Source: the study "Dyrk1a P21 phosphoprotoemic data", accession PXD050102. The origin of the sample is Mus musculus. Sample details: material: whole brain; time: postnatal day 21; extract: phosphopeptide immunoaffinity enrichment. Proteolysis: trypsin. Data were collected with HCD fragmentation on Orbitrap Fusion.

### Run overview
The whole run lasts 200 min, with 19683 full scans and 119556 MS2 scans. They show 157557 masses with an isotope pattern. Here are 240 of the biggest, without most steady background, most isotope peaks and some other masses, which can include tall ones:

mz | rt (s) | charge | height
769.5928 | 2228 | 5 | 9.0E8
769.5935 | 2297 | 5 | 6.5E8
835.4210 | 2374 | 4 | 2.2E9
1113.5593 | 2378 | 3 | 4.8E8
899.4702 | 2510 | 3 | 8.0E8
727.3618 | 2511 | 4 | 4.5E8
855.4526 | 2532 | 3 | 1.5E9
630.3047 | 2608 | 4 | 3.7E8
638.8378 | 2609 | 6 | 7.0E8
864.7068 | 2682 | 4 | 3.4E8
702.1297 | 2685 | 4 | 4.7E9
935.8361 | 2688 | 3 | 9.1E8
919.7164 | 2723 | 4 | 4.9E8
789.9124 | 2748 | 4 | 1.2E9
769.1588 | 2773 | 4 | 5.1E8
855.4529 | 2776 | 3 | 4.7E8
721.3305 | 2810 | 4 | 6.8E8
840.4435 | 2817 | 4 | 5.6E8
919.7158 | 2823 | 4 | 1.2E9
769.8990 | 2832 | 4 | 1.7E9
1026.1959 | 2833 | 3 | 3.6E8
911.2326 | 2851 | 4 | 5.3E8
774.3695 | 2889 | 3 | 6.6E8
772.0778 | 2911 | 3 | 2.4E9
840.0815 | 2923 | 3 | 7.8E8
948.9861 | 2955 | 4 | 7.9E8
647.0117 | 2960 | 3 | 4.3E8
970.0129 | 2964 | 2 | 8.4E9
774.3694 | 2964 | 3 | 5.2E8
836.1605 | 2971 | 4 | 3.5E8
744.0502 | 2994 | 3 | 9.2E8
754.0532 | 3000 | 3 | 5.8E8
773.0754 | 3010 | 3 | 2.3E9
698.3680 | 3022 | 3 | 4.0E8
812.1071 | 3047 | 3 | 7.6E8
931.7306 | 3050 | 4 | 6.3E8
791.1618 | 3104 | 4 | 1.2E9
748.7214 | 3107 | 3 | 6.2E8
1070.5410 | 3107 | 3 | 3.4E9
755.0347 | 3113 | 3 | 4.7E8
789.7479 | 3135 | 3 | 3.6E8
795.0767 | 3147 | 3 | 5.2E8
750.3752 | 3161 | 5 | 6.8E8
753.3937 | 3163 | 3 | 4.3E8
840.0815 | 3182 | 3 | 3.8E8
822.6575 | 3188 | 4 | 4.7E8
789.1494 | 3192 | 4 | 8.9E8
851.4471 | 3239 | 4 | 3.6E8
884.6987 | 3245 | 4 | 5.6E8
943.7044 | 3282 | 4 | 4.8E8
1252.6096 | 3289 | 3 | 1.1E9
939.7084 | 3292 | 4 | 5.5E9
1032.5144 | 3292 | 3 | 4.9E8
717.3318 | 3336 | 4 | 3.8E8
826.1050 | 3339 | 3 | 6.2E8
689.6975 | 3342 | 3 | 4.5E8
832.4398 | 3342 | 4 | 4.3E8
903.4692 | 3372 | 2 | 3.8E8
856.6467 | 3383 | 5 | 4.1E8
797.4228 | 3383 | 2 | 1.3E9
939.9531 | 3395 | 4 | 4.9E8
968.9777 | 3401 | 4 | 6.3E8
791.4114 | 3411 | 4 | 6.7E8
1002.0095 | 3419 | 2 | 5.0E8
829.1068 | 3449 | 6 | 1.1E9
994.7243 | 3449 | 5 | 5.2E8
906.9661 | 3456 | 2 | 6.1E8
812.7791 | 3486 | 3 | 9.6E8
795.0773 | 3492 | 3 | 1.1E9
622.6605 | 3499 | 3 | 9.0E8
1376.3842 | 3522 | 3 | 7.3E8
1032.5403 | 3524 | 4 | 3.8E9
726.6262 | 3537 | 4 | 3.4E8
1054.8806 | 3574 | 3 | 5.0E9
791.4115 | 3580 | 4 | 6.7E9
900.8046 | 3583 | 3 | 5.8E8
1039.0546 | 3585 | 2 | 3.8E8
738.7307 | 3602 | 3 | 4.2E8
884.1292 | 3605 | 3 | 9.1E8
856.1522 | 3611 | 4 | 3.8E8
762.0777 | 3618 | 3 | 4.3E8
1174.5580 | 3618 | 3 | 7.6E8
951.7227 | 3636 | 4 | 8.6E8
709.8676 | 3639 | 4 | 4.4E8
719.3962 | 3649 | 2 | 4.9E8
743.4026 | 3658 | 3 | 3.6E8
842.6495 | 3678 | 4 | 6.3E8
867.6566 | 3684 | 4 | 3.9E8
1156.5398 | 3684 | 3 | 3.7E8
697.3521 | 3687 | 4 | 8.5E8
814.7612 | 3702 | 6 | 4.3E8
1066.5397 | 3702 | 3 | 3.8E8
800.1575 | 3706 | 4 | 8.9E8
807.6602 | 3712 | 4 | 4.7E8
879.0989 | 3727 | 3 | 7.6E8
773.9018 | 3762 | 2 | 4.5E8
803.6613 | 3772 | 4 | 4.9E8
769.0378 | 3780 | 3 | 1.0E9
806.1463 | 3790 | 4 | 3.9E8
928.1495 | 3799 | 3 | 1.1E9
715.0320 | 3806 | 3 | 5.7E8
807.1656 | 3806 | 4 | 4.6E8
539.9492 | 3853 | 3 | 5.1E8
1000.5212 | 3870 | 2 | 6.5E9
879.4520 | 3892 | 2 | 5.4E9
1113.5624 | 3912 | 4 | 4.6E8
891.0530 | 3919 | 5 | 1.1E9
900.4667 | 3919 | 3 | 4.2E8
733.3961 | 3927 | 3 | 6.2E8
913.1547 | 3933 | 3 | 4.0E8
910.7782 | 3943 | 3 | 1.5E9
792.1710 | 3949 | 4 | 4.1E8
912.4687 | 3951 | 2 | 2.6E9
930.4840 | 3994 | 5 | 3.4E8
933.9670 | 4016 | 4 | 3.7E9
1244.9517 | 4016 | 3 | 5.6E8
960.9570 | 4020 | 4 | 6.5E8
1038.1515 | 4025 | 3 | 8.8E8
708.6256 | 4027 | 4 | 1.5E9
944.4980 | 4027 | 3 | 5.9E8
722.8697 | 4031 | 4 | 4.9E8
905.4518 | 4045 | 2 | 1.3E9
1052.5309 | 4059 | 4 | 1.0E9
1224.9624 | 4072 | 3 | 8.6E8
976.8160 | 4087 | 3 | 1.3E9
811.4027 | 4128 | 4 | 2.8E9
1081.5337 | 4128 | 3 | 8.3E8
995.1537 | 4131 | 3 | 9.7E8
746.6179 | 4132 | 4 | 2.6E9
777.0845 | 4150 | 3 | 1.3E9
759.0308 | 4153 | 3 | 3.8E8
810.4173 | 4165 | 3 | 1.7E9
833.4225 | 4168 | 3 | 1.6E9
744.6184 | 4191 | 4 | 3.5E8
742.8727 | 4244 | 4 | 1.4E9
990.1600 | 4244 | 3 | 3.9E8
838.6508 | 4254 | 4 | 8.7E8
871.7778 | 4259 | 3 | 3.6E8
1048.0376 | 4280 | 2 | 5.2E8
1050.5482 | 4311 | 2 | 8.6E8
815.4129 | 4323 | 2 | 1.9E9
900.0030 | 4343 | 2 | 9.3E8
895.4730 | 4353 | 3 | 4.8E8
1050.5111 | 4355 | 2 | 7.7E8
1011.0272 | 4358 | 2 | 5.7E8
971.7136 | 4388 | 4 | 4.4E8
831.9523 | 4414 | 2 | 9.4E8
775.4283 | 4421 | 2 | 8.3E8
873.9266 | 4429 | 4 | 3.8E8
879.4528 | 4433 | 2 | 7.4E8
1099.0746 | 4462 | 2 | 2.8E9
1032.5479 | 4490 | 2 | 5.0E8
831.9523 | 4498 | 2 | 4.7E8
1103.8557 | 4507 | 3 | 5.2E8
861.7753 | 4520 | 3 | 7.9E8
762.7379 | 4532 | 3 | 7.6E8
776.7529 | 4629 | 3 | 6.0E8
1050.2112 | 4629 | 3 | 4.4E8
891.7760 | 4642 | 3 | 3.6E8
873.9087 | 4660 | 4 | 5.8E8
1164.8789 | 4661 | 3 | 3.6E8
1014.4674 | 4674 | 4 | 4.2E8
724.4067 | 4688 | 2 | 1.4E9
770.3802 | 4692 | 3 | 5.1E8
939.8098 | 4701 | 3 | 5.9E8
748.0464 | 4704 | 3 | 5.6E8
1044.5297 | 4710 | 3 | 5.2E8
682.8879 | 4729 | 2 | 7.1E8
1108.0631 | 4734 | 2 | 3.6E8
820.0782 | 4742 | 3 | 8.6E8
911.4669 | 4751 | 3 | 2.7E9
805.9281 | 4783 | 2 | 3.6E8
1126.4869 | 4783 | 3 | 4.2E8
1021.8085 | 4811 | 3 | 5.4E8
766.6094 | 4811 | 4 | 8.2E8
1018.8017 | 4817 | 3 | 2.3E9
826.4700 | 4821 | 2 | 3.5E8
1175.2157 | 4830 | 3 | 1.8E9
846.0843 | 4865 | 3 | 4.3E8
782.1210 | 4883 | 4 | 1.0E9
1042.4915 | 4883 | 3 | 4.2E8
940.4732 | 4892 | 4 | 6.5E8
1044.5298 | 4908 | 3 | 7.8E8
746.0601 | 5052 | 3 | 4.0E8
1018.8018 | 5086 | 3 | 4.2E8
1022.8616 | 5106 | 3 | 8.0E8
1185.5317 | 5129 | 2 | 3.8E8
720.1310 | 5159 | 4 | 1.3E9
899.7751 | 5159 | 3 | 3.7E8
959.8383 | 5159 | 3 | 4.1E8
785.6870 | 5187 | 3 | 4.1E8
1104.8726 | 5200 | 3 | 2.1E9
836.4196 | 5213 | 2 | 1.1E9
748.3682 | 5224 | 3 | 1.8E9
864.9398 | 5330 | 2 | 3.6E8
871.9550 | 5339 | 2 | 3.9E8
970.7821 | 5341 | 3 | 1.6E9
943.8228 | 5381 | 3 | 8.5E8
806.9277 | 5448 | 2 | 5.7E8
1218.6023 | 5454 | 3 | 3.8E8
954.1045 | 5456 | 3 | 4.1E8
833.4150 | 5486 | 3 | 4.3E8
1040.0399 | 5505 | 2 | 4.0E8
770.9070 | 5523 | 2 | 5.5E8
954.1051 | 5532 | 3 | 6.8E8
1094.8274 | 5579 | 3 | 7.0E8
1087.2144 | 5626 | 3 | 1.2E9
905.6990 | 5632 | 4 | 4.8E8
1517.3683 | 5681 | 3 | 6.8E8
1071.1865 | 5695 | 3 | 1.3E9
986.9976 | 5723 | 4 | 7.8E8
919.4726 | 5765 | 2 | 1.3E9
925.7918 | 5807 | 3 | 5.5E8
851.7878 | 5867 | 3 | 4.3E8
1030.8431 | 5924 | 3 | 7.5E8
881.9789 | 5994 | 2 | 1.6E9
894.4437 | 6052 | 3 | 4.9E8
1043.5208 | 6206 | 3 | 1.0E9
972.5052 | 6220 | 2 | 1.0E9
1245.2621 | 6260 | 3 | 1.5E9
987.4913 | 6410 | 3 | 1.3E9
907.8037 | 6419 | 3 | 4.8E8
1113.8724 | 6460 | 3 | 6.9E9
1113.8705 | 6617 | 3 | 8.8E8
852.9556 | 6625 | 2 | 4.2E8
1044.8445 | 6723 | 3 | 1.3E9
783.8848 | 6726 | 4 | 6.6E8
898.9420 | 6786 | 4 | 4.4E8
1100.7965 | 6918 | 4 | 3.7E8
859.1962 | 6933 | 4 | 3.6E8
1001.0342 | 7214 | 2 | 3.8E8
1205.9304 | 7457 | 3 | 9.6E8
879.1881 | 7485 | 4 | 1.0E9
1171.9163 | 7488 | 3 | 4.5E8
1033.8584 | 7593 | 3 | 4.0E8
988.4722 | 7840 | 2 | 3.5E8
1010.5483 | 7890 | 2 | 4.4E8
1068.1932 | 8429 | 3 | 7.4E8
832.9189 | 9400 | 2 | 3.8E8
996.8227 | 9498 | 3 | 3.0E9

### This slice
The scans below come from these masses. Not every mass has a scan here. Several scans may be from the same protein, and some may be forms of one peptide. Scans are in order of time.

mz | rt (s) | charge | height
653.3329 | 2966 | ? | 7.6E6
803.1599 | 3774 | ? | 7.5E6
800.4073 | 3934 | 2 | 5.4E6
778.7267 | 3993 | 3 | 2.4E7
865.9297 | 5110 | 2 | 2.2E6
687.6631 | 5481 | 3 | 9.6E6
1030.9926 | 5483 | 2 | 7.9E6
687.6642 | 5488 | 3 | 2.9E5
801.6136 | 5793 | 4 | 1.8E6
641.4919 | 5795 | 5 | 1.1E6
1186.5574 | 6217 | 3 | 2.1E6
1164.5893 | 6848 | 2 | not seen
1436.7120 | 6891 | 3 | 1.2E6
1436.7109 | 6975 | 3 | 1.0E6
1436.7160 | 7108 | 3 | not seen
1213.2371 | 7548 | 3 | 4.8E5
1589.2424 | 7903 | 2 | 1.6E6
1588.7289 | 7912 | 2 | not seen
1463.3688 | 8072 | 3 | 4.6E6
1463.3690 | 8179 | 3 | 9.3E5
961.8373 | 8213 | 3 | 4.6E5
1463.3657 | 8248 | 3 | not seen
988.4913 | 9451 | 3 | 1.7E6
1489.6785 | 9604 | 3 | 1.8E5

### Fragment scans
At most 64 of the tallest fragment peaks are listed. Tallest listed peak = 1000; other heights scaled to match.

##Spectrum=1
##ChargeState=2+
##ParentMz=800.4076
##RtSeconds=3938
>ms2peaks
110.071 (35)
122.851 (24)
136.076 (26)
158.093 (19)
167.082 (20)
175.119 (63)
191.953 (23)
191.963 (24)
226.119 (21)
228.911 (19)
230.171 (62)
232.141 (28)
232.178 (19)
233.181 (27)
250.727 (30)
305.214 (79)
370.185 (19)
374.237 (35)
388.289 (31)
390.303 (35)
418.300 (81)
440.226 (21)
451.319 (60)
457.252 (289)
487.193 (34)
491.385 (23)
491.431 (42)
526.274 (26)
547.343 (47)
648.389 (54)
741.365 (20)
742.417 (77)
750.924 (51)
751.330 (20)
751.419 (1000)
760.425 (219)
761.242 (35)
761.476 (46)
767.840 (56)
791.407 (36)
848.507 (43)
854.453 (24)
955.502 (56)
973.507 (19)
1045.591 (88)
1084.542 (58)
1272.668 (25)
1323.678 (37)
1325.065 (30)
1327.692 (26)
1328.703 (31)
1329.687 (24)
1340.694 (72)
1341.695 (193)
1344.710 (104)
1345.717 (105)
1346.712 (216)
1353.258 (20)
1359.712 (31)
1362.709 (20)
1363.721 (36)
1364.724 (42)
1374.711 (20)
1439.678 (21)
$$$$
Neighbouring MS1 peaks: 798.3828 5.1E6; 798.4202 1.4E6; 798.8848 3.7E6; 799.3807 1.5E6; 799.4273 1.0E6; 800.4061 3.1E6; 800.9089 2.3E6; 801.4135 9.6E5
Match: [+304.2071]-LETLSQS[+79.9663]PQGR
Assignment confidence: 99%
Explained peaks:
158.093	y1-NH3
175.119	y1
226.119	internal PQ
232.141	y2
305.214	whole tag
390.303	a1
418.300	b1
440.226	y4-NH3
457.252	y4
526.274	y5-H3PO4
547.343	b2
648.389	b3
741.365	y7-H3PO4
751.419	parent-H3PO4^2
761.476	b4
791.407	parent-H2O^2
848.507	b5
854.453	y8-H3PO4
955.502	y9-H3PO4
1045.591	b7-H3PO4
1084.542	y10-H3PO4

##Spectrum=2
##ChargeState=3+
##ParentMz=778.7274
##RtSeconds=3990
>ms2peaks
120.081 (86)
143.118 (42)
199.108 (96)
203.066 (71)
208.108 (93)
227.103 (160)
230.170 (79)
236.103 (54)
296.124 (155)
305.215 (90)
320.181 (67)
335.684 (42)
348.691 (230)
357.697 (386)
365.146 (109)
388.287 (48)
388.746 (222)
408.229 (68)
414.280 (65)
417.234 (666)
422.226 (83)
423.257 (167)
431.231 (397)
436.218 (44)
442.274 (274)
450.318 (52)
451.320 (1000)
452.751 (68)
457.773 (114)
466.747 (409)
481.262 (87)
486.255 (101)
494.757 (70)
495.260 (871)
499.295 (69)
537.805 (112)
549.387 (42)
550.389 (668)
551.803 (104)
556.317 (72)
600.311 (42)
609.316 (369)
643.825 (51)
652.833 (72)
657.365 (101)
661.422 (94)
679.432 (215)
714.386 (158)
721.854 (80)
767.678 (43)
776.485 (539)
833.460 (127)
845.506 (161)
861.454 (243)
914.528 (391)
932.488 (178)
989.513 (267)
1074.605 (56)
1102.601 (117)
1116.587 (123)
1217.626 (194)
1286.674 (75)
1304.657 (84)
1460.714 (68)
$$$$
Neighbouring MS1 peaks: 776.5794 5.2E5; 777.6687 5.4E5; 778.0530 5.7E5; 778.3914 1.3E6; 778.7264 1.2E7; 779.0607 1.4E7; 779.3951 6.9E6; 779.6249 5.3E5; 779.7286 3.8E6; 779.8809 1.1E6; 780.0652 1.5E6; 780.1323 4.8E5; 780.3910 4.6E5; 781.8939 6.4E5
Match: [+304.2071]-HGGTGFAGIDSSS[+79.9663]PEVK[+304.2071]
Assignment confidence: 98%
Explained peaks:
120.081	imm F
199.108	internal PE-CO
203.066	internal DS
227.103	internal PE
305.215	whole tag
320.181	b4-H2O^2
348.691	b5-H2O^2
357.697	b5^2
388.746	y4^2
414.280	a1
422.226	b6-H2O^2
423.257	y5-H3PO4^2
431.231	b6^2
442.274	b1
451.320	y1
466.747	b7^2
486.255	b8-H2O^2
495.260	b8^2
499.295	b2
550.389	y2
551.803	b9^2
556.317	b3
600.311	b10-H2O^2
609.316	b10^2
643.825	b11-H2O^2
652.833	b11^2
657.365	b4
661.422	y3-H2O
679.432	y3
714.386	b5
776.485	y4
833.460	a6
845.506	y5-H3PO4
861.454	b6
932.488	b7
989.513	b8
1074.605	a9
1102.601	b9
1217.626	b10
1304.657	b11
1460.714	b13-H3PO4

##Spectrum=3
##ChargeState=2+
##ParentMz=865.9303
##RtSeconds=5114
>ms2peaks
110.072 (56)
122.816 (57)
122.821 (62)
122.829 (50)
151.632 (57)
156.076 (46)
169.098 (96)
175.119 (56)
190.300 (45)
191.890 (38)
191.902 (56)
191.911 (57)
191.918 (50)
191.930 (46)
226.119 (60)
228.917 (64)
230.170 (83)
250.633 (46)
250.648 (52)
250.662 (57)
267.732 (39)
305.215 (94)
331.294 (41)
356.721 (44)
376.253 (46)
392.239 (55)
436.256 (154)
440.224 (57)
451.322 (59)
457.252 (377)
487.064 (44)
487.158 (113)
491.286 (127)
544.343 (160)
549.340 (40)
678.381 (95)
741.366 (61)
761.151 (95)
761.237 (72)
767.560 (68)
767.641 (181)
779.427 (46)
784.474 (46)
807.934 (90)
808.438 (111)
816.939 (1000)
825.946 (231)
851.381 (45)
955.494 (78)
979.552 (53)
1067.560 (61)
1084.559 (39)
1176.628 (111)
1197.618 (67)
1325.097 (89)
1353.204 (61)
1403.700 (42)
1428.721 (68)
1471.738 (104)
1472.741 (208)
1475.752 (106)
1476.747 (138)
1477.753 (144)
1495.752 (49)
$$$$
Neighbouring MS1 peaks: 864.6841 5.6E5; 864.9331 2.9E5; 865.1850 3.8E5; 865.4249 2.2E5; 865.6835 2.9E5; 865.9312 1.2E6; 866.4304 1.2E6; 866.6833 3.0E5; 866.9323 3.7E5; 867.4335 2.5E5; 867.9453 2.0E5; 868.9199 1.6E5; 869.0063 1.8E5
Compared with scan 1, this peptide measures about 131.05 Da heavier. The peaks in common include that scan's y1 and y4. Shifted by that mass: that scan's b1 to 549.340 (b2 here), b2 to 678.381 (b3 here), b3 to 779.427 (b4 here), b5 to 979.552 (b6 here).
Match: [+304.2071]-MLETLSQS[+79.9663]PQGR
Assignment confidence: 98%
Explained peaks:
175.119	y1
305.215	whole tag
436.256	b1
440.224	y4-NH3
457.252	y4
549.340	b2
678.381	b3
741.366	y7-H3PO4
779.427	b4
816.939	parent-H3PO4^2
955.494	y9-H3PO4
979.552	b6
1176.628	b8-H3PO4
1197.618	y11-H3PO4

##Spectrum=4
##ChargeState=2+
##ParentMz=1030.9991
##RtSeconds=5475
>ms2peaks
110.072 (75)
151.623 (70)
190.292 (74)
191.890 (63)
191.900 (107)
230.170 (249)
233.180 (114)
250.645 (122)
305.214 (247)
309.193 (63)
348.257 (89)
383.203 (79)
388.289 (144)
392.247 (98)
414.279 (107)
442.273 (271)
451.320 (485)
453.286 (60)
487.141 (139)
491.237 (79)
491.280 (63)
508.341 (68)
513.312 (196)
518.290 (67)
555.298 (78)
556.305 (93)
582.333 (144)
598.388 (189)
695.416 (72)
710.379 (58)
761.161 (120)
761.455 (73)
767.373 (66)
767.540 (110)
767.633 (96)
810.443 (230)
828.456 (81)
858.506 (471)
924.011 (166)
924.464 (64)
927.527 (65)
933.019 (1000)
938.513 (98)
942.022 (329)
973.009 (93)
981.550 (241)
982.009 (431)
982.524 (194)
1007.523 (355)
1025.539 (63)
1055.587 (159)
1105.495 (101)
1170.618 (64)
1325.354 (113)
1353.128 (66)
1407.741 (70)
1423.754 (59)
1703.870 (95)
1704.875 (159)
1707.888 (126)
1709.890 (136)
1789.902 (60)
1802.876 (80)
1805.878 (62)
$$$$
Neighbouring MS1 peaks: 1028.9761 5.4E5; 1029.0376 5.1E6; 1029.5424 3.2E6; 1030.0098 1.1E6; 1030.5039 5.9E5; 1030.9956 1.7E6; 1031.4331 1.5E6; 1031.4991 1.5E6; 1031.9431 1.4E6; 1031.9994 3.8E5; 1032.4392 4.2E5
Match: [+304.2071]-HAS[+79.9663]LDGAS[+79.9663]PYFK[+304.2071]
Assignment confidence: 99%
Explained peaks:
110.072	imm H
305.214	whole tag
414.279	a1
442.273	b1
451.320	y1
513.312	b2
582.333	b3-H3PO4
598.388	y2
695.416	b4-H3PO4
761.455	y3
810.443	b5-H3PO4
858.506	y4
927.527	y5-H3PO4
982.009	parent-H3PO4^2
1055.587	y7-H3PO4
1105.495	b8-H3PO4
1170.618	y8-H3PO4

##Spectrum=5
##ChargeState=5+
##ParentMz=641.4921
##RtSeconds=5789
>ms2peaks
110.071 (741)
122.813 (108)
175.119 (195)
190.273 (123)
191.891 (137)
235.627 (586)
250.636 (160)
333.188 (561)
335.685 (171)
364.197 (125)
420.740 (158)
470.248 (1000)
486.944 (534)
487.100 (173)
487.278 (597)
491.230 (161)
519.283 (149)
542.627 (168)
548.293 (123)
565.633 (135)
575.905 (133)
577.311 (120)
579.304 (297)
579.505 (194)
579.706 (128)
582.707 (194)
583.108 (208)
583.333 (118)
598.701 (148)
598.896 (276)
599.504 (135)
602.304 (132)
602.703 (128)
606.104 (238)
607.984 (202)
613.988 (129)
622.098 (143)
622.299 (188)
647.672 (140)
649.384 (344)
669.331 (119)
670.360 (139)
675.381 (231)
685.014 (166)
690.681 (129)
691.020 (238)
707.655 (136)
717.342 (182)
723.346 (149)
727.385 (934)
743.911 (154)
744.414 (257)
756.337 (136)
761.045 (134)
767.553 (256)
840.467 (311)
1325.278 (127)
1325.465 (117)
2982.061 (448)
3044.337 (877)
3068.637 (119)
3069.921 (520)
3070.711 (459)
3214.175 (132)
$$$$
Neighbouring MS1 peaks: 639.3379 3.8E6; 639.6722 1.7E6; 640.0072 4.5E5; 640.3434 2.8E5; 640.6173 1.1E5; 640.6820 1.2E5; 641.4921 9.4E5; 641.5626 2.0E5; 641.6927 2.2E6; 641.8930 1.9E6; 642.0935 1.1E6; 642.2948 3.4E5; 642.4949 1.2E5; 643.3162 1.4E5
Match: [+304.2071]-LRPYFEGLS[+79.9663]HSS[+79.9663]S[+79.9663]QTEIGSIHSAR
Assignment confidence: 20%
Also possible: [+304.2071]-LRPYFEGLS[+79.9663]HS[+79.9663]S[+79.9663]SQTEIGSIHSAR, 15%; [+304.2071]-LRPYFEGLS[+79.9663]HS[+79.9663]SS[+79.9663]QTEIGSIHSAR, 15%; [+304.2071]-LRPYFEGLS[+79.9663]HS[+79.9663]SSQT[+79.9663]EIGSIHSAR, 10%
The doubt is over which residue is modified.
Explained peaks (best match):
110.071	imm H
175.119	y1
235.627	y4^2
333.188	y3
335.685	y6^2
364.197	y7^2
420.740	y8^2
470.248	y4
583.333	y5
670.360	y6
675.381	b9-H3PO4^2
727.385	y7
743.911	b10-H3PO4^2
744.414	b10-H3PO4^2 iso1
840.467	y8

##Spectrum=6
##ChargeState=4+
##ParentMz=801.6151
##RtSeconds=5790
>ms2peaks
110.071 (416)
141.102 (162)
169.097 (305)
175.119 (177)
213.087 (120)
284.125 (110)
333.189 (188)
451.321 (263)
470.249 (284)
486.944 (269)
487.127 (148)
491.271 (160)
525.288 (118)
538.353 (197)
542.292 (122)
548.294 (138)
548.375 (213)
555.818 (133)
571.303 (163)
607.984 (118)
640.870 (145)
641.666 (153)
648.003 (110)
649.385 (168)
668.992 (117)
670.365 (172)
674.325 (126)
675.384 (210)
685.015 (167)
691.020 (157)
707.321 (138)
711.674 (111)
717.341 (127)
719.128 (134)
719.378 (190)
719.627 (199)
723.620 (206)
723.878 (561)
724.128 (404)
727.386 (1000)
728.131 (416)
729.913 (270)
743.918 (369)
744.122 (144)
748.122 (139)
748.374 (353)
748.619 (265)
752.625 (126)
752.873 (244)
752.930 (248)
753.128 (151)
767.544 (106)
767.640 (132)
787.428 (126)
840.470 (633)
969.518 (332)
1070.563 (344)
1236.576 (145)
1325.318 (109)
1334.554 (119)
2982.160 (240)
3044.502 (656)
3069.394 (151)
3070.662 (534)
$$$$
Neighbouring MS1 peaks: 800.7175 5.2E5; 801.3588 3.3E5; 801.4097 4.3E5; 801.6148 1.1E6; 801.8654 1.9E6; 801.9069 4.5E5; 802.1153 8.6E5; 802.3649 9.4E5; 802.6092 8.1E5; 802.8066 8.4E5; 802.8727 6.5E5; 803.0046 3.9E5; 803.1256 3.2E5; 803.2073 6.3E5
Match: [+304.2071]-LRPYFEGLS[+79.9663]HSS[+79.9663]S[+79.9663]QTEIGSIHSAR
Assignment confidence: 75%
Also possible: [+304.2071]-LRPYFEGLS[+79.9663]HS[+79.9663]SS[+79.9663]QTEIGSIHSAR, 5%; [+304.2071]-LRPYFEGLS[+79.9663]HS[+79.9663]S[+79.9663]SQTEIGSIHSAR, 5%
The doubt is over which residue is modified.
Explained peaks (best match):
110.071	imm H
175.119	y1
333.189	y3
470.249	y4
555.818	b6^2
640.870	b8^2
670.365	y6
675.384	b9-H3PO4^2
727.386	y7
743.918	b10-H3PO4^2
787.428	b11-H3PO4^2
840.470	y8
969.518	y9
1070.563	y10

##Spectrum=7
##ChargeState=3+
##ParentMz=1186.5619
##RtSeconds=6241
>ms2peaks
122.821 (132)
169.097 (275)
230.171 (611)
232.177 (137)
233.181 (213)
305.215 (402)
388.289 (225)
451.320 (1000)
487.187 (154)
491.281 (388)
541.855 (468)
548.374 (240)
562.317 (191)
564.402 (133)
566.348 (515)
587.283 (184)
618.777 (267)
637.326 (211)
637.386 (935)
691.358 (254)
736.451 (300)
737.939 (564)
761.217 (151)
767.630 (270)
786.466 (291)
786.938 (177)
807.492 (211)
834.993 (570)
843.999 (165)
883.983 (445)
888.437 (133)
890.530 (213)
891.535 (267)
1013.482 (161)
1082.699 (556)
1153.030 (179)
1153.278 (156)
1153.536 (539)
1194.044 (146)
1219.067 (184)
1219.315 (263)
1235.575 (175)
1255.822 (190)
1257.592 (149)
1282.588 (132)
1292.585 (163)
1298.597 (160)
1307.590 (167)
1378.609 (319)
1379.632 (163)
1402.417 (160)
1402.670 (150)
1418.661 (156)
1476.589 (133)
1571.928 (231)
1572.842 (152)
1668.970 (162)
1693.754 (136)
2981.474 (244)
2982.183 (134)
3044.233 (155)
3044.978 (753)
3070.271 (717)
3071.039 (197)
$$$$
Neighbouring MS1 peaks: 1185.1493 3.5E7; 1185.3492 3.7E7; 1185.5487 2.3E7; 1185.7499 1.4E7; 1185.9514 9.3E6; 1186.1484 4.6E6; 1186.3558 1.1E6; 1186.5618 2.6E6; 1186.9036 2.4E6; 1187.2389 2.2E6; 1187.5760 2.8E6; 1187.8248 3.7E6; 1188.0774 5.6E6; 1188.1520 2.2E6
Match: [+304.2071]-S[+79.9663]GDSSGSGSGGGGAAPAFPPPPES[+79.9663]PPALRPK[+304.2071]
Assignment confidence: 55%
Also possible: [+304.2071]-SGDS[+79.9663]SGSGSGGGGAAPAFPPPPES[+79.9663]PPALRPK[+304.2071], 15%; [+304.2071]-SGDSS[+79.9663]GSGSGGGGAAPAFPPPPES[+79.9663]PPALRPK[+304.2071], 10%
The doubt is over which residue is modified.
Explained peaks (best match):
305.215	whole tag
451.320	y1
541.855	y7^2
548.374	y2
737.939	y11-H3PO4^2
786.466	y12-H3PO4^2
786.938	y11^2
834.993	y13-H3PO4^2
883.983	y13^2
1082.699	y7
1307.590	b14-H3PO4
1378.609	b15-H3PO4
1476.589	b15
1571.928	y12-H3PO4
1572.842	y11
1668.970	y13-H3PO4
1693.754	b18-H3PO4

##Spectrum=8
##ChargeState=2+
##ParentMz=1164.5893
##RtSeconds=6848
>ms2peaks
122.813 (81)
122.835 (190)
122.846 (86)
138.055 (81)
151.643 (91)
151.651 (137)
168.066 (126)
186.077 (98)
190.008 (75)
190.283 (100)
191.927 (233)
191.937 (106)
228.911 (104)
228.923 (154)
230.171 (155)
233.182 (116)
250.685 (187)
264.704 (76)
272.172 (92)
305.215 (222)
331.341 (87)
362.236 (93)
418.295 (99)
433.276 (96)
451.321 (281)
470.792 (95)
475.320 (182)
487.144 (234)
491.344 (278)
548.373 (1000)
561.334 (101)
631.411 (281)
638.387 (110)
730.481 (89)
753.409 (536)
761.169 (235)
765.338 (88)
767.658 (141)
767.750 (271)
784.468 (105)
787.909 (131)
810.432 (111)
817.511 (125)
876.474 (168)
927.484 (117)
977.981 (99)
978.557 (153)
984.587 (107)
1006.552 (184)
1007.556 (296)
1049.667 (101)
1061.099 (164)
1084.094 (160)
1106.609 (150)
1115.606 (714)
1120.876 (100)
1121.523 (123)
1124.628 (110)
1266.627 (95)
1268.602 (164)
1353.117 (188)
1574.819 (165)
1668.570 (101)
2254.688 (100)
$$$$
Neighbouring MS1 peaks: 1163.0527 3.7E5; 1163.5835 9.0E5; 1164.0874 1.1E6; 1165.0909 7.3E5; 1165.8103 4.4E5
Match: [+304.2071]-QQLSDSVS[+79.9663]DTVALSAAVPR
Assignment confidence: 45%
Also possible: [+304.2071]-QQLSDS[+79.9663]VSDTVALSAAVPR, 40%
The doubt is over which residue is modified.
Explained peaks (best match):
272.172	y2
305.215	whole tag
433.276	b1
561.334	b2
784.468	y8
876.474	b5
984.587	y10
1115.606	parent-H3PO4^2
1266.627	y12

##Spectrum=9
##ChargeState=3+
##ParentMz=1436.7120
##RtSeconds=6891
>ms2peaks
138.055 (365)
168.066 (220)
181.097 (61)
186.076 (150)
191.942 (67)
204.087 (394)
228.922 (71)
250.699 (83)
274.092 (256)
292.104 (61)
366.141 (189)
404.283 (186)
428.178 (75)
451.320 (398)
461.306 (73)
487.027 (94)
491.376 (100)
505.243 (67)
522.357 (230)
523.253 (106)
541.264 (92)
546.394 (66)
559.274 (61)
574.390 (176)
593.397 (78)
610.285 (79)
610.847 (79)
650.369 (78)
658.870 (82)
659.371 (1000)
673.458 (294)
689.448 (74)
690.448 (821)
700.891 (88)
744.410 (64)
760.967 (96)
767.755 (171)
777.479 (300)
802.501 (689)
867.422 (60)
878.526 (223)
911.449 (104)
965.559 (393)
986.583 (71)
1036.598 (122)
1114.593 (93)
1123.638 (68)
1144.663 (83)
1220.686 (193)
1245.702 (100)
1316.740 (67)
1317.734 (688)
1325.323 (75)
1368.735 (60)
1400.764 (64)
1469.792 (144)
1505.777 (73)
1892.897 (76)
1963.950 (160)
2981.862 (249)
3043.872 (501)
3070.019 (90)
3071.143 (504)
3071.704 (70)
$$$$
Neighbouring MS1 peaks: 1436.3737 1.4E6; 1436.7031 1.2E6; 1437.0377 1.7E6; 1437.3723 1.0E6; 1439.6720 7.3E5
Match: [+304.2071]-VGIVEPSSATSGDSDDAAPSSSSILSST[+79.9663]PPSASTSPAAK[+304.2071] selected as M+1
Assignment confidence: 70%
Also possible: [+304.2071]-VGIVEPSSATSGDSDDAAPSSSSILS[+79.9663]STPPSASTSPAAK[+304.2071] selected as M+1, 10%; [+304.2071]-VGIVEPSSATSGDSDDAAPSSSSILSS[+79.9663]TPPSASTSPAAK[+304.2071] selected as M+1, 5%
The doubt is over which residue is modified.
Explained peaks (best match):
404.283	b1
451.320	y1
461.306	b2
522.357	y2
541.264	internal PPSAST
546.394	a3
559.274	internal PSSSSI
574.390	b3
593.397	y3
610.847	y10^2
650.369	y11-H2O^2
659.371	y11^2
673.458	b4
690.448	y4
700.891	y12-H3PO4^2
744.410	y13-H3PO4^2
777.479	y5
802.501	b5
878.526	y6
965.559	y7
986.583	b7
1036.598	y8
1123.638	y9
1144.663	b9
1220.686	y10
1245.702	b10
1317.734	y11
1400.764	y12-H3PO4
1892.897	b17
1963.950	b18

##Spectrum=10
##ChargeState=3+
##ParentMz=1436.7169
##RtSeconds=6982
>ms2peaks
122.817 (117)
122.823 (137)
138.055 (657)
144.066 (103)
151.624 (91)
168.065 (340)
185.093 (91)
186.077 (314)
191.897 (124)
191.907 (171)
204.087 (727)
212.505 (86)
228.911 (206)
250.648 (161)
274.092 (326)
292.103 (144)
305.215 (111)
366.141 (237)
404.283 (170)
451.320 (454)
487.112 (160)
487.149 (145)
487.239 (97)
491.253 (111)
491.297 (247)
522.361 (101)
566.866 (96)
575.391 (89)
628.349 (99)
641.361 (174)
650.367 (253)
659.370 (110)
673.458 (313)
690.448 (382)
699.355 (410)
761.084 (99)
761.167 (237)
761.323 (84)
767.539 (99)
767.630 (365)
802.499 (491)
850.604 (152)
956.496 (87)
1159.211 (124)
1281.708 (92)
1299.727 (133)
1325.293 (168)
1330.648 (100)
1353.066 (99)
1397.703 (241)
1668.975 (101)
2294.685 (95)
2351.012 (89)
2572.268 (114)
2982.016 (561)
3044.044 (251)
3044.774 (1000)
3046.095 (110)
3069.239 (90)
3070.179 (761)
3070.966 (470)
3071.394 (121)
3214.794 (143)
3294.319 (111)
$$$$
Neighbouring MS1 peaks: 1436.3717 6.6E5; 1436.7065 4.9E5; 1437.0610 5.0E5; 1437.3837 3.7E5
Match: [+304.2071]-VGIVEPSSATSGDSDDAAPSSSSILSSTPPSASTS[+79.9663]PAAK[+304.2071] selected as M+1
Assignment confidence: 50%
Also possible: [+304.2071]-VGIVEPSSATSGDSDDAAPSSSSILSSTPPSAST[+79.9663]SPAAK[+304.2071] selected as M+1, 5%
The doubt is over which residue is modified.
Explained peaks (best match):
305.215	whole tag
404.283	b1
451.320	y1
522.361	y2
650.367	y11-H3PO4^2
673.458	b4
690.448	y4
699.355	y11^2
802.499	b5
1299.727	y11-H3PO4
1397.703	y11

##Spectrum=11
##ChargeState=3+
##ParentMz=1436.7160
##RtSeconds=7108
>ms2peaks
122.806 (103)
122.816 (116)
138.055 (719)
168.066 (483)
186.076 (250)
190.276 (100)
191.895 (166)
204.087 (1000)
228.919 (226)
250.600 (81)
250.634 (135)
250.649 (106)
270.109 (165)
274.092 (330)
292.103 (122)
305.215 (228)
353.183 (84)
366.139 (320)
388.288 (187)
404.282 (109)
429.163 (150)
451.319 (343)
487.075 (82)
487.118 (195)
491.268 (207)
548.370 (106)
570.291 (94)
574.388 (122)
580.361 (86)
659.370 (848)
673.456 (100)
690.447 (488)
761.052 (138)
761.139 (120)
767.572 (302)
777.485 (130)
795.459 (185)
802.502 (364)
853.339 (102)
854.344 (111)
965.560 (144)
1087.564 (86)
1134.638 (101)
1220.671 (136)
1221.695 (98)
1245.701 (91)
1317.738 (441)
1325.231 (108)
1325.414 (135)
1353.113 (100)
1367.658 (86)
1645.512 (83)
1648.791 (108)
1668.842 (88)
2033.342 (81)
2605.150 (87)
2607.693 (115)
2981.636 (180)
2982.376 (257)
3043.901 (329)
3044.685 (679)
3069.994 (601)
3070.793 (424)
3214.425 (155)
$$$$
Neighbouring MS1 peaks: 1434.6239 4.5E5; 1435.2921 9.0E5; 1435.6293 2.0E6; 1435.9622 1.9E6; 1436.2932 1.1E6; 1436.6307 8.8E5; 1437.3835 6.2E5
Match: [+304.2071]-VGIVEPSSATSGDSDDAAPSSSSILS[+79.9663]STPPSASTSPAAK[+304.2071] selected as M+1
Assignment confidence: 20%
Also possible: [+304.2071]-VGIVEPSSATSGDSDDAAPSSSSILSS[+79.9663]TPPSASTSPAAK[+304.2071] selected as M+1, 10%; [+304.2071]-VGIVEPSSATS[+79.9663]GDSDDAAPSSSSILSSTPPSASTSPAAK[+304.2071] selected as M+1, 10%; [+304.2071]-VGIVEPSSATSGDS[+79.9663]DDAAPSSSSILSSTPPSASTSPAAK[+304.2071] selected as M+1, 10%
The doubt is over which residue is modified.
Explained peaks (best match):
305.215	whole tag
353.183	internal PPSA
404.282	b1
451.319	y1
574.388	b3
659.370	y11^2
673.456	b4
690.447	y4
777.485	y5
802.502	b5
965.560	y7
1220.671	y10
1245.701	b10
1317.738	y11

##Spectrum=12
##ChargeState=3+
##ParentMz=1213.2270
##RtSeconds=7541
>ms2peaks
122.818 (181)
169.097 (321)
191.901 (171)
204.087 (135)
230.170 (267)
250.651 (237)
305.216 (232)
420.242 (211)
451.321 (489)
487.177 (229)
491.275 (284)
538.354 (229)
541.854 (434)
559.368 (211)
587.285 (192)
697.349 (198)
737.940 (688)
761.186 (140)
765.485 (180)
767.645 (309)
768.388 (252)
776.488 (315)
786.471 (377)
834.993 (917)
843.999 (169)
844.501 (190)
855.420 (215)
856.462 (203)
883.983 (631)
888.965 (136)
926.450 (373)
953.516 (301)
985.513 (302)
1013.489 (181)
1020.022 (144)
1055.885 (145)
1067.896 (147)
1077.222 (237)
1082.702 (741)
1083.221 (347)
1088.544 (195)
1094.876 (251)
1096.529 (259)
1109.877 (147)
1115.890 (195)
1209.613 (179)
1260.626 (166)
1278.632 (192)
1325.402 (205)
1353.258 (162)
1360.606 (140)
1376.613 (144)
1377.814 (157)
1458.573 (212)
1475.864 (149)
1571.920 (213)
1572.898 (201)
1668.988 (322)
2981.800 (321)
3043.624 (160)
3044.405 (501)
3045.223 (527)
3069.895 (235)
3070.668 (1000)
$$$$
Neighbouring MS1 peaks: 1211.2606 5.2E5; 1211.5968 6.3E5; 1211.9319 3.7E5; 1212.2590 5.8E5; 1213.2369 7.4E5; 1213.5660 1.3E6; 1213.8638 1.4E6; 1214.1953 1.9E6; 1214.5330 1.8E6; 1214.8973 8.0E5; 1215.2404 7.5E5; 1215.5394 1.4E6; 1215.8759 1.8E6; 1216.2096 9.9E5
Match: [+304.2071]-S[+79.9663]GDS[+79.9663]SGSGSGGGGAAPAFPPPPES[+79.9663]PPALRPK[+304.2071]
Assignment confidence: 10%
Also possible: [+304.2071]-SGDS[+79.9663]S[+79.9663]GSGSGGGGAAPAFPPPPES[+79.9663]PPALRPK[+304.2071], 10%; [+304.2071]-SGDS[+79.9663]SGS[+79.9663]GSGGGGAAPAFPPPPES[+79.9663]PPALRPK[+304.2071], 5%; [+304.2071]-S[+79.9663]GDSS[+79.9663]GSGSGGGGAAPAFPPPPES[+79.9663]PPALRPK[+304.2071], 5%
The doubt is over which residue is modified.
Explained peaks (best match):
305.216	whole tag
451.321	y1
541.854	y7^2
737.940	y11-H3PO4^2
786.471	y12-H3PO4^2
834.993	y13-H3PO4^2
883.983	y13^2
1082.702	y7
1377.814	y10-H3PO4
1458.573	b15-H3PO4
1571.920	y12-H3PO4
1668.988	y13-H3PO4

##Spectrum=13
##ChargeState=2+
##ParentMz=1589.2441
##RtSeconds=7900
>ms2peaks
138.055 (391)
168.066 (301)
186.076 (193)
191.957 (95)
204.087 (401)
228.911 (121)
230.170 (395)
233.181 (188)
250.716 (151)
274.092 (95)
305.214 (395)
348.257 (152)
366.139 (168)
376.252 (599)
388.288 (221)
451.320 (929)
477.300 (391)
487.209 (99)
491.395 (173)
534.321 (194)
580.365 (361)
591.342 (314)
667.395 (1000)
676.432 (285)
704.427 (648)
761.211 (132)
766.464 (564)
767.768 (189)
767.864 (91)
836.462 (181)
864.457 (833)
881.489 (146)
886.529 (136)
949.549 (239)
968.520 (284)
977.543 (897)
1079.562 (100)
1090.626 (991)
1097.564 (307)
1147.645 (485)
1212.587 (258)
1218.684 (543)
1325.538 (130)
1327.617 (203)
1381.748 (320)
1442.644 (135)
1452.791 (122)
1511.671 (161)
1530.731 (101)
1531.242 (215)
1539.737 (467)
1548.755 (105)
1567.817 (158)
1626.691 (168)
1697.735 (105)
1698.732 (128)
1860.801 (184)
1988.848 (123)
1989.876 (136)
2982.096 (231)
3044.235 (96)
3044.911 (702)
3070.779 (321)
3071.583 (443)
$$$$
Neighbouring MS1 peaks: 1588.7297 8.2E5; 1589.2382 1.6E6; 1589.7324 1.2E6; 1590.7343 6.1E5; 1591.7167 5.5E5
Match: [+304.2071]-ATGGLC[+57.0215]LLGAYADS[+79.9663]DDDESDVSEK[+304.2071] selected as M+1
Assignment confidence: 99%
Explained peaks:
305.214	whole tag
348.257	a1
376.252	b1
451.320	y1
477.300	b2
534.321	b3
580.365	y2
591.342	b4
667.395	y3
676.432	a5
704.427	b5
766.464	y4
836.462	a6
864.457	b6
881.489	y5
949.549	a7
968.520	y6
977.543	b7
1079.562	y7-H2O
1090.626	b8
1097.564	y7
1147.645	b9
1212.587	y8
1218.684	b10
1327.617	y9
1381.748	b11
1442.644	y10
1452.791	b12
1511.671	y11-H3PO4
1539.737	parent-H3PO4^2
1567.817	b13
1626.691	y12-H3PO4
1697.735	y13-H3PO4
1698.732	y13-H3PO4 iso1
1860.801	y14-H3PO4
1988.848	y16-H3PO4

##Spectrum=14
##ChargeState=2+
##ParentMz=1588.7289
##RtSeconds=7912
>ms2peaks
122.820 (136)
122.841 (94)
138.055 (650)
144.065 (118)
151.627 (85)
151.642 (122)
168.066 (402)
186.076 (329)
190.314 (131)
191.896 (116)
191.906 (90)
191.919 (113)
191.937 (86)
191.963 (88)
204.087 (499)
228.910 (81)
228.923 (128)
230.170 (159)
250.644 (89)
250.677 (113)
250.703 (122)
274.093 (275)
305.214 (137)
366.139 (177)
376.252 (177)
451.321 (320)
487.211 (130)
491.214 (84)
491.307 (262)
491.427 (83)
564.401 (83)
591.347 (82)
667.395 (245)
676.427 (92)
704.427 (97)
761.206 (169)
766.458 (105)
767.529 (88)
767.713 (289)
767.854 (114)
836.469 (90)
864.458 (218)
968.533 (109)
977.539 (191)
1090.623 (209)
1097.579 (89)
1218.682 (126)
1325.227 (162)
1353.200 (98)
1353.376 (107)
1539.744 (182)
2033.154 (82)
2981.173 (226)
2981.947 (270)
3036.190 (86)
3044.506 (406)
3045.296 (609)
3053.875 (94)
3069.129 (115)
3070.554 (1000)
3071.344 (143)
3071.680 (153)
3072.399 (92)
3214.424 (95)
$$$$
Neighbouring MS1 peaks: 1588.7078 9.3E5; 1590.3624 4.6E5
Match: [+304.2071]-ATGGLC[+57.0215]LLGAYADS[+79.9663]DDDESDVSEK[+304.2071]
Assignment confidence: 60%
Also possible: [+304.2071]-ATGGLC[+57.0215]LLGAY[+79.9663]ADSDDDESDVSEK[+304.2071], 40%
The doubt is over which residue is modified.
Explained peaks (best match):
305.214	whole tag
376.252	b1
451.321	y1
591.347	b4
667.395	y3
704.427	b5
766.458	y4
836.469	a6
864.458	b6
968.533	y6
977.539	b7
1090.623	b8
1097.579	y7
1218.682	b10
1539.744	parent-H3PO4^2

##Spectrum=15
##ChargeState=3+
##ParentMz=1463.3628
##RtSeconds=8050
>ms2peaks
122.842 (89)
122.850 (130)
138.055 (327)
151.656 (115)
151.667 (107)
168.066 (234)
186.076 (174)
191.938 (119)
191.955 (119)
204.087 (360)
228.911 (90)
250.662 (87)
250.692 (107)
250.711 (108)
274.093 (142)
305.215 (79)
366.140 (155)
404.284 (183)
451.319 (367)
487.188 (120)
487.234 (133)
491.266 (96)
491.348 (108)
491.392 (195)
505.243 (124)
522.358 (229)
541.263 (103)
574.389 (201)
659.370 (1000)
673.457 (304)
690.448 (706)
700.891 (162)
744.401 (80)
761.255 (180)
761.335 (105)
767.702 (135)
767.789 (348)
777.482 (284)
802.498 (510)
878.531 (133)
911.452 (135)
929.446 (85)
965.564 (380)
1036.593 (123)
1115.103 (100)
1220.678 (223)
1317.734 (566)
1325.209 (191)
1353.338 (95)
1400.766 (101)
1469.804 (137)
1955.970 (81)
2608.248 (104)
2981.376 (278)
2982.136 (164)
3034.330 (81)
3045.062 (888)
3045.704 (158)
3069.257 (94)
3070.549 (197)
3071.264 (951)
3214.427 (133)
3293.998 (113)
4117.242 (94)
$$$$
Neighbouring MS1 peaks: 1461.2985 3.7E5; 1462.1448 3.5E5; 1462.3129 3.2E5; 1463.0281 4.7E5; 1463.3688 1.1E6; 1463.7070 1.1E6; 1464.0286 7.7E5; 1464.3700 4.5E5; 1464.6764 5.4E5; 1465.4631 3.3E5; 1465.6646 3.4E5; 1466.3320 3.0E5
Match: [+304.2071]-VGIVEPS[+79.9663]SATSGDSDDAAPSSSSILSST[+79.9663]PPSASTSPAAK[+304.2071] selected as M+1
Assignment confidence: 20%
Also possible: [+304.2071]-VGIVEPSS[+79.9663]ATSGDSDDAAPSSSSILSST[+79.9663]PPSASTSPAAK[+304.2071] selected as M+1, 15%; [+304.2071]-VGIVEPSSATSGDSDDAAPS[+79.9663]SSSILSST[+79.9663]PPSASTSPAAK[+304.2071] selected as M+1, 5%; [+304.2071]-VGIVEPSSATSGDSDDAAPSS[+79.9663]SSILSST[+79.9663]PPSASTSPAAK[+304.2071] selected as M+1, 5%
The doubt is over which residue is modified.
Explained peaks (best match):
305.215	whole tag
404.284	b1
451.319	y1
522.358	y2
541.263	internal PPSAST
574.389	b3
659.370	y11^2
673.457	b4
690.448	y4
700.891	y12-H3PO4^2
744.401	y13-H3PO4^2
777.482	y5
802.498	b5
878.531	y6
965.564	y7
1036.593	y8
1220.678	y10
1317.734	y11
1400.766	y12-H3PO4

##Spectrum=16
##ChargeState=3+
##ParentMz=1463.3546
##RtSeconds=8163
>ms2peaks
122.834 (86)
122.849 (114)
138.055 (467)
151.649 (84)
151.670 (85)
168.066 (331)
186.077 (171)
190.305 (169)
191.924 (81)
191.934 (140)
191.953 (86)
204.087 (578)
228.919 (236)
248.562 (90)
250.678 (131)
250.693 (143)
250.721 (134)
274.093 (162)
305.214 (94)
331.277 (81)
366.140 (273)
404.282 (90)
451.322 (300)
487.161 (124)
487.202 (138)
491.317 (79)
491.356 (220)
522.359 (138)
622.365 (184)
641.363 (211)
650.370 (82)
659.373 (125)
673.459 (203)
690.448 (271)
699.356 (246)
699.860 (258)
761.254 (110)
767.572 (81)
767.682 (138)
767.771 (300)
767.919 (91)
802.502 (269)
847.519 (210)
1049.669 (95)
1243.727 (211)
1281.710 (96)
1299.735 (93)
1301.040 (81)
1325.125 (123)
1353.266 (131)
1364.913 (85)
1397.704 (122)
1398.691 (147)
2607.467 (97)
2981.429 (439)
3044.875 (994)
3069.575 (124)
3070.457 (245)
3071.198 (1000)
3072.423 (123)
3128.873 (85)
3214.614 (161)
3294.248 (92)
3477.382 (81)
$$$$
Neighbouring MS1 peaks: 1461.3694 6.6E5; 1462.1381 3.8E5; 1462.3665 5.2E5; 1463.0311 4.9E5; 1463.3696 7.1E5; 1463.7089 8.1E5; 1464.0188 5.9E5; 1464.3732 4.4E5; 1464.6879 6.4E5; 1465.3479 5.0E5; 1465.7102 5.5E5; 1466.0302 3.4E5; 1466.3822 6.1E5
Match: no reliable match

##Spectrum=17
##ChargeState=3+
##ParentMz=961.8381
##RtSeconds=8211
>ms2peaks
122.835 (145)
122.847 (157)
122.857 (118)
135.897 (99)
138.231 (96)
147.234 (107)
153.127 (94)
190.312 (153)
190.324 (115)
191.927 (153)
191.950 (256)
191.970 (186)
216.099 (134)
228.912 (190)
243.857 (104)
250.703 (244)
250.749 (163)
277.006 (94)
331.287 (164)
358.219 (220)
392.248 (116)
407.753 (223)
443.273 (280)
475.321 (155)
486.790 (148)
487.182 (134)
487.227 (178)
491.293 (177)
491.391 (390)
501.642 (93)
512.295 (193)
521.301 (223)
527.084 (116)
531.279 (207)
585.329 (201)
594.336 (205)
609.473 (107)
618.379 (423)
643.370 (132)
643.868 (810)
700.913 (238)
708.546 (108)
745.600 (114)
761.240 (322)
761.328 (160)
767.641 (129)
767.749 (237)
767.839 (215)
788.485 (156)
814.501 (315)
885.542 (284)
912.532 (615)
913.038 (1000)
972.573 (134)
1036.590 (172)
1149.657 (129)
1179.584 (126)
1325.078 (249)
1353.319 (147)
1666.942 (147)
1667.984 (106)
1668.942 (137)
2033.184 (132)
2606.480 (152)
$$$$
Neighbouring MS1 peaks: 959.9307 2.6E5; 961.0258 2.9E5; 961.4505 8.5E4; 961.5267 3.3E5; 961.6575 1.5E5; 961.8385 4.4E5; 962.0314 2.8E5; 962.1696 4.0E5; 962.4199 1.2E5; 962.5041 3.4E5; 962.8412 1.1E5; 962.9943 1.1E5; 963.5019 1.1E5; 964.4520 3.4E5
Match: [+304.2071]-LAEPVASSQVLIVAAAAPTSPDHS[+79.9663]PA
Assignment confidence: 30%
Also possible: [+304.2071]-LAEPVASSQVLIVAAAAPTS[+79.9663]PDHSPA, 25%
The doubt is over which residue is modified.
Explained peaks (best match):
618.379	b3
814.501	b5
885.542	b6
972.573	b7

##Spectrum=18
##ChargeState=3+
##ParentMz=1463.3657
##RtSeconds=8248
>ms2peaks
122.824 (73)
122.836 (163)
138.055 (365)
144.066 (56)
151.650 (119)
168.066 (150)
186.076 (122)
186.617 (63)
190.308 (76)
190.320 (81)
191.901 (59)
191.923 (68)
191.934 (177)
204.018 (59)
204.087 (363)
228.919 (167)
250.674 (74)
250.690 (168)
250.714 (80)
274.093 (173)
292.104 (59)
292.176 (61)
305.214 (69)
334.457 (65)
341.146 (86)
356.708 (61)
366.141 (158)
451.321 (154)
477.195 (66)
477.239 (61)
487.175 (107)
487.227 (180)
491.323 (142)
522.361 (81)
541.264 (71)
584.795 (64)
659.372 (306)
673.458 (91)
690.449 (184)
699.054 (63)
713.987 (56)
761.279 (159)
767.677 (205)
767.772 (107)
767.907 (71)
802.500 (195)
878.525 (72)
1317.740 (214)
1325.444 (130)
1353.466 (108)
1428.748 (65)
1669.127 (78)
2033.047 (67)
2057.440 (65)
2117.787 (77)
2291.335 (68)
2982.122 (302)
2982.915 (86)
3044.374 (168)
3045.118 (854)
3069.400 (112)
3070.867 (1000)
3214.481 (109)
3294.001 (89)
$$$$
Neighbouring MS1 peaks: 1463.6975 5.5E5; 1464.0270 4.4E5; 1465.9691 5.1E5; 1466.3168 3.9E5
Match: none found

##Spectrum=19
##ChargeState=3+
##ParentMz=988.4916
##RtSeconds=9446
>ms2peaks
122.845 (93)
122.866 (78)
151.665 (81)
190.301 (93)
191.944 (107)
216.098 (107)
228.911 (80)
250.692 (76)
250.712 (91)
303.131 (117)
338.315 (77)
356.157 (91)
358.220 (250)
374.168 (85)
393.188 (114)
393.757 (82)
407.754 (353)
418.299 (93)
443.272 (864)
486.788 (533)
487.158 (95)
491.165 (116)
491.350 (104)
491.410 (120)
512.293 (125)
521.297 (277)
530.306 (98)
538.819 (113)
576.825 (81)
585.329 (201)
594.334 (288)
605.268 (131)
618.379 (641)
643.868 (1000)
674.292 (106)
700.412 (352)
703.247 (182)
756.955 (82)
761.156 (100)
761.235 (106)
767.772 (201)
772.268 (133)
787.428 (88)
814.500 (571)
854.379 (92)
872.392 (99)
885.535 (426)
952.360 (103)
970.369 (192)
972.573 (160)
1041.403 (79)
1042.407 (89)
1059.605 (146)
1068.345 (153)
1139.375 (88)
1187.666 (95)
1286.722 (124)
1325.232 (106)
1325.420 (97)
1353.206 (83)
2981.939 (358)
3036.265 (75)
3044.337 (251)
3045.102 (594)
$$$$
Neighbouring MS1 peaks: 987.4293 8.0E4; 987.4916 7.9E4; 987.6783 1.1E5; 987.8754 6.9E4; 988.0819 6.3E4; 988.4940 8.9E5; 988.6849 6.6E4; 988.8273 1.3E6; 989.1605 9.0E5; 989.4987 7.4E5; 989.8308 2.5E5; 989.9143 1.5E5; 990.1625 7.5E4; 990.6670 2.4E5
Match: [+304.2071]-LAEPVASSQVLIVAAAAPTS[+79.9663]PDHS[+79.9663]PA
Assignment confidence: 98%
Explained peaks:
303.131	internal SSQ
374.168	internal ASSQ
393.188	y4-H3PO4
418.299	b1
491.165	y4
605.268	y6-H3PO4
618.379	b3
703.247	y6
772.268	y7-H3PO4
814.500	b5
885.535	b6
970.369	y9-H3PO4
972.573	b7
1041.403	y10-H3PO4
1042.407	y10-H3PO4 iso1
1059.605	b8
1068.345	y9
1139.375	y10
1187.666	b9
1286.722	b10

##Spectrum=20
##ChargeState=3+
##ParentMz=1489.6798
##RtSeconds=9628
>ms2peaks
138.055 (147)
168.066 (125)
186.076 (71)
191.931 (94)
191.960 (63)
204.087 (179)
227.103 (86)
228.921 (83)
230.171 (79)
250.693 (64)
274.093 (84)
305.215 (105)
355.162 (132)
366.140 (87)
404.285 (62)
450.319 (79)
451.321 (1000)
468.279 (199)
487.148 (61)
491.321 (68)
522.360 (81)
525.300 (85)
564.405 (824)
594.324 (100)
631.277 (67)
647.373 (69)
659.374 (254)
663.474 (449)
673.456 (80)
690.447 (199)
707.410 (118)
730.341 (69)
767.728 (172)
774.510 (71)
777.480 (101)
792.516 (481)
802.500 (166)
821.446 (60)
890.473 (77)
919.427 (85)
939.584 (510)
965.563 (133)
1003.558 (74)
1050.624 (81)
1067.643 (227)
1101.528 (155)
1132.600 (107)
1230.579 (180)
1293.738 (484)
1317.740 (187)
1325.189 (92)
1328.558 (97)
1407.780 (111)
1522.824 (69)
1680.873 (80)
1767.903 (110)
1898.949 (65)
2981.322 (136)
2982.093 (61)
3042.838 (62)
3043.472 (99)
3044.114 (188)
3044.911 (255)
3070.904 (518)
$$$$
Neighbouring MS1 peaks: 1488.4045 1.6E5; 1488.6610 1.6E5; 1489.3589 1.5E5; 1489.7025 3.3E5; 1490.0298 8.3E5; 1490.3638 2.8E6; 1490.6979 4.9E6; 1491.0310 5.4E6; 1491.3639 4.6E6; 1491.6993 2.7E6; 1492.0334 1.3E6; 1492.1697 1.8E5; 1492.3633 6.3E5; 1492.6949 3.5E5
Match: [+304.2071]-VGIVEPS[+79.9663]SATSGDSDDAAPS[+79.9663]SSSILS[+79.9663]STPPSASTSPAAK[+304.2071]
Assignment confidence: 10%
Also possible: [+304.2071]-VGIVEPS[+79.9663]SATSGDSDDAAPSS[+79.9663]SSILS[+79.9663]STPPSASTSPAAK[+304.2071], 10%; [+304.2071]-VGIVEPSS[+79.9663]ATSGDSDDAAPS[+79.9663]SSSILS[+79.9663]STPPSASTSPAAK[+304.2071], 10%; [+304.2071]-VGIVEPSS[+79.9663]ATSGDSDDAAPSS[+79.9663]SSILS[+79.9663]STPPSASTSPAAK[+304.2071], 5%
The doubt is over which residue is modified.
Explained peaks (best match):
305.215	whole tag
355.162	internal DAAP
404.285	b1
451.321	y1
522.360	y2
659.374	y11^2
673.456	b4
690.447	y4
774.510	a5
777.480	y5
802.500	b5
965.563	y7
1317.740	y11
1767.903	y15-H2O
2981.322	y27-NH3

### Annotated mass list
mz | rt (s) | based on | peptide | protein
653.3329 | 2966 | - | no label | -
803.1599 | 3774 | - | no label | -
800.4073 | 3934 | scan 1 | [+304.2071]-LETLSQS[+79.9663]PQGR | Pcbp1
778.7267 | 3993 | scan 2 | [+304.2071]-HGGTGFAGIDSSS[+79.9663]PEVK[+304.2071] | Pcbp1
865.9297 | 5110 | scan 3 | [+304.2071]-MLETLSQS[+79.9663]PQGR | Pcbp1
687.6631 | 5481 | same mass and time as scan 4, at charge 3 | [+304.2071]-HAS[+79.9663]LDGAS[+79.9663]PYFK[+304.2071] | Cbarp
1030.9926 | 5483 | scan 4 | [+304.2071]-HAS[+79.9663]LDGAS[+79.9663]PYFK[+304.2071] | Cbarp
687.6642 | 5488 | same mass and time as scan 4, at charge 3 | [+304.2071]-HAS[+79.9663]LDGAS[+79.9663]PYFK[+304.2071] | Cbarp
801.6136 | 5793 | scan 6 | [+304.2071]-LRPYFEGLS[+79.9663]HSS[+79.9663]S[+79.9663]QTEIGSIHSAR (site uncertain) | Pacs2
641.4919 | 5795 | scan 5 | [+304.2071]-LRPYFEGLS[+79.9663]HSS[+79.9663]S[+79.9663]QTEIGSIHSAR (only a guess) | Pacs2, if the peptide is right
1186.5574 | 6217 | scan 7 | [+304.2071]-S[+79.9663]GDSSGSGSGGGGAAPAFPPPPES[+79.9663]PPALRPK[+304.2071] (site uncertain) | Cbarp
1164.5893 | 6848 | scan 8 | [+304.2071]-QQLSDSVS[+79.9663]DTVALSAAVPR (site uncertain) | Pacs2
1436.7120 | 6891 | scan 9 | [+304.2071]-VGIVEPSSATSGDSDDAAPSSSSILSST[+79.9663]PPSASTSPAAK[+304.2071] selected as M+1 (site uncertain) | Pacs2
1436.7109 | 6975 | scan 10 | [+304.2071]-VGIVEPSSATSGDSDDAAPSSSSILSSTPPSASTS[+79.9663]PAAK[+304.2071] selected as M+1 (only a guess) | Pacs2, if the peptide is right
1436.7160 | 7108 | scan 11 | [+304.2071]-VGIVEPSSATSGDSDDAAPSSSSILS[+79.9663]STPPSASTSPAAK[+304.2071] selected as M+1 (only a guess) | Pacs2, if the peptide is right
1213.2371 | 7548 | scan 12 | [+304.2071]-S[+79.9663]GDS[+79.9663]SGSGSGGGGAAPAFPPPPES[+79.9663]PPALRPK[+304.2071] (only a guess) | Cbarp, if the peptide is right
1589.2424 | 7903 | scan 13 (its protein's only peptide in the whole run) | [+304.2071]-ATGGLC[+57.0215]LLGAYADS[+79.9663]DDDESDVSEK[+304.2071] selected as M+1 | Fnbp4 (rests on one peptide)
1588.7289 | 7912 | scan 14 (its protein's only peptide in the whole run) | [+304.2071]-ATGGLC[+57.0215]LLGAYADS[+79.9663]DDDESDVSEK[+304.2071] (site uncertain) | Fnbp4 (rests on one peptide)
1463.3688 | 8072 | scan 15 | [+304.2071]-VGIVEPS[+79.9663]SATSGDSDDAAPSSSSILSST[+79.9663]PPSASTSPAAK[+304.2071] selected as M+1 (only a guess) | Pacs2, if the peptide is right
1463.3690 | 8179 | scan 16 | no label | -
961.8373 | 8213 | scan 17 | [+304.2071]-LAEPVASSQVLIVAAAAPTSPDHS[+79.9663]PA (only a guess) | Cbarp, if the peptide is right
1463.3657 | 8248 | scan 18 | no label | -
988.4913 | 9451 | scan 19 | [+304.2071]-LAEPVASSQVLIVAAAAPTS[+79.9663]PDHS[+79.9663]PA | Cbarp
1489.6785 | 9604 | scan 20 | [+304.2071]-VGIVEPS[+79.9663]SATSGDSDDAAPS[+79.9663]SSSILS[+79.9663]STPPSASTSPAAK[+304.2071] (only a guess) | Pacs2, if the peptide is right

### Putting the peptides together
- Scans 1, 2 and 3: 3 peptides of Poly(rC)-binding protein 1 (Pcbp1, P60335). These scans cover residues 166-177 and 252-268 of its 356 residues.
- Scans 4, 7 and 19: 3 peptides of Voltage-dependent calcium channel beta subunit-associated regulatory protein (Cbarp, Q66L44). These scans cover residues 288-299, 455-485 and 673-698 of its 698 residues. Scans 12 and 17 may belong here too.
- Scans 6, 8 and 9: 3 peptides of Phosphofurin acidic cluster sorting protein 2 (Pacs2, Q3V3Q7). These scans cover residues 289-312, 334-352 and 652-690 of its 862 residues. Scans 5, 10, 11, 15 and 20 may belong here too.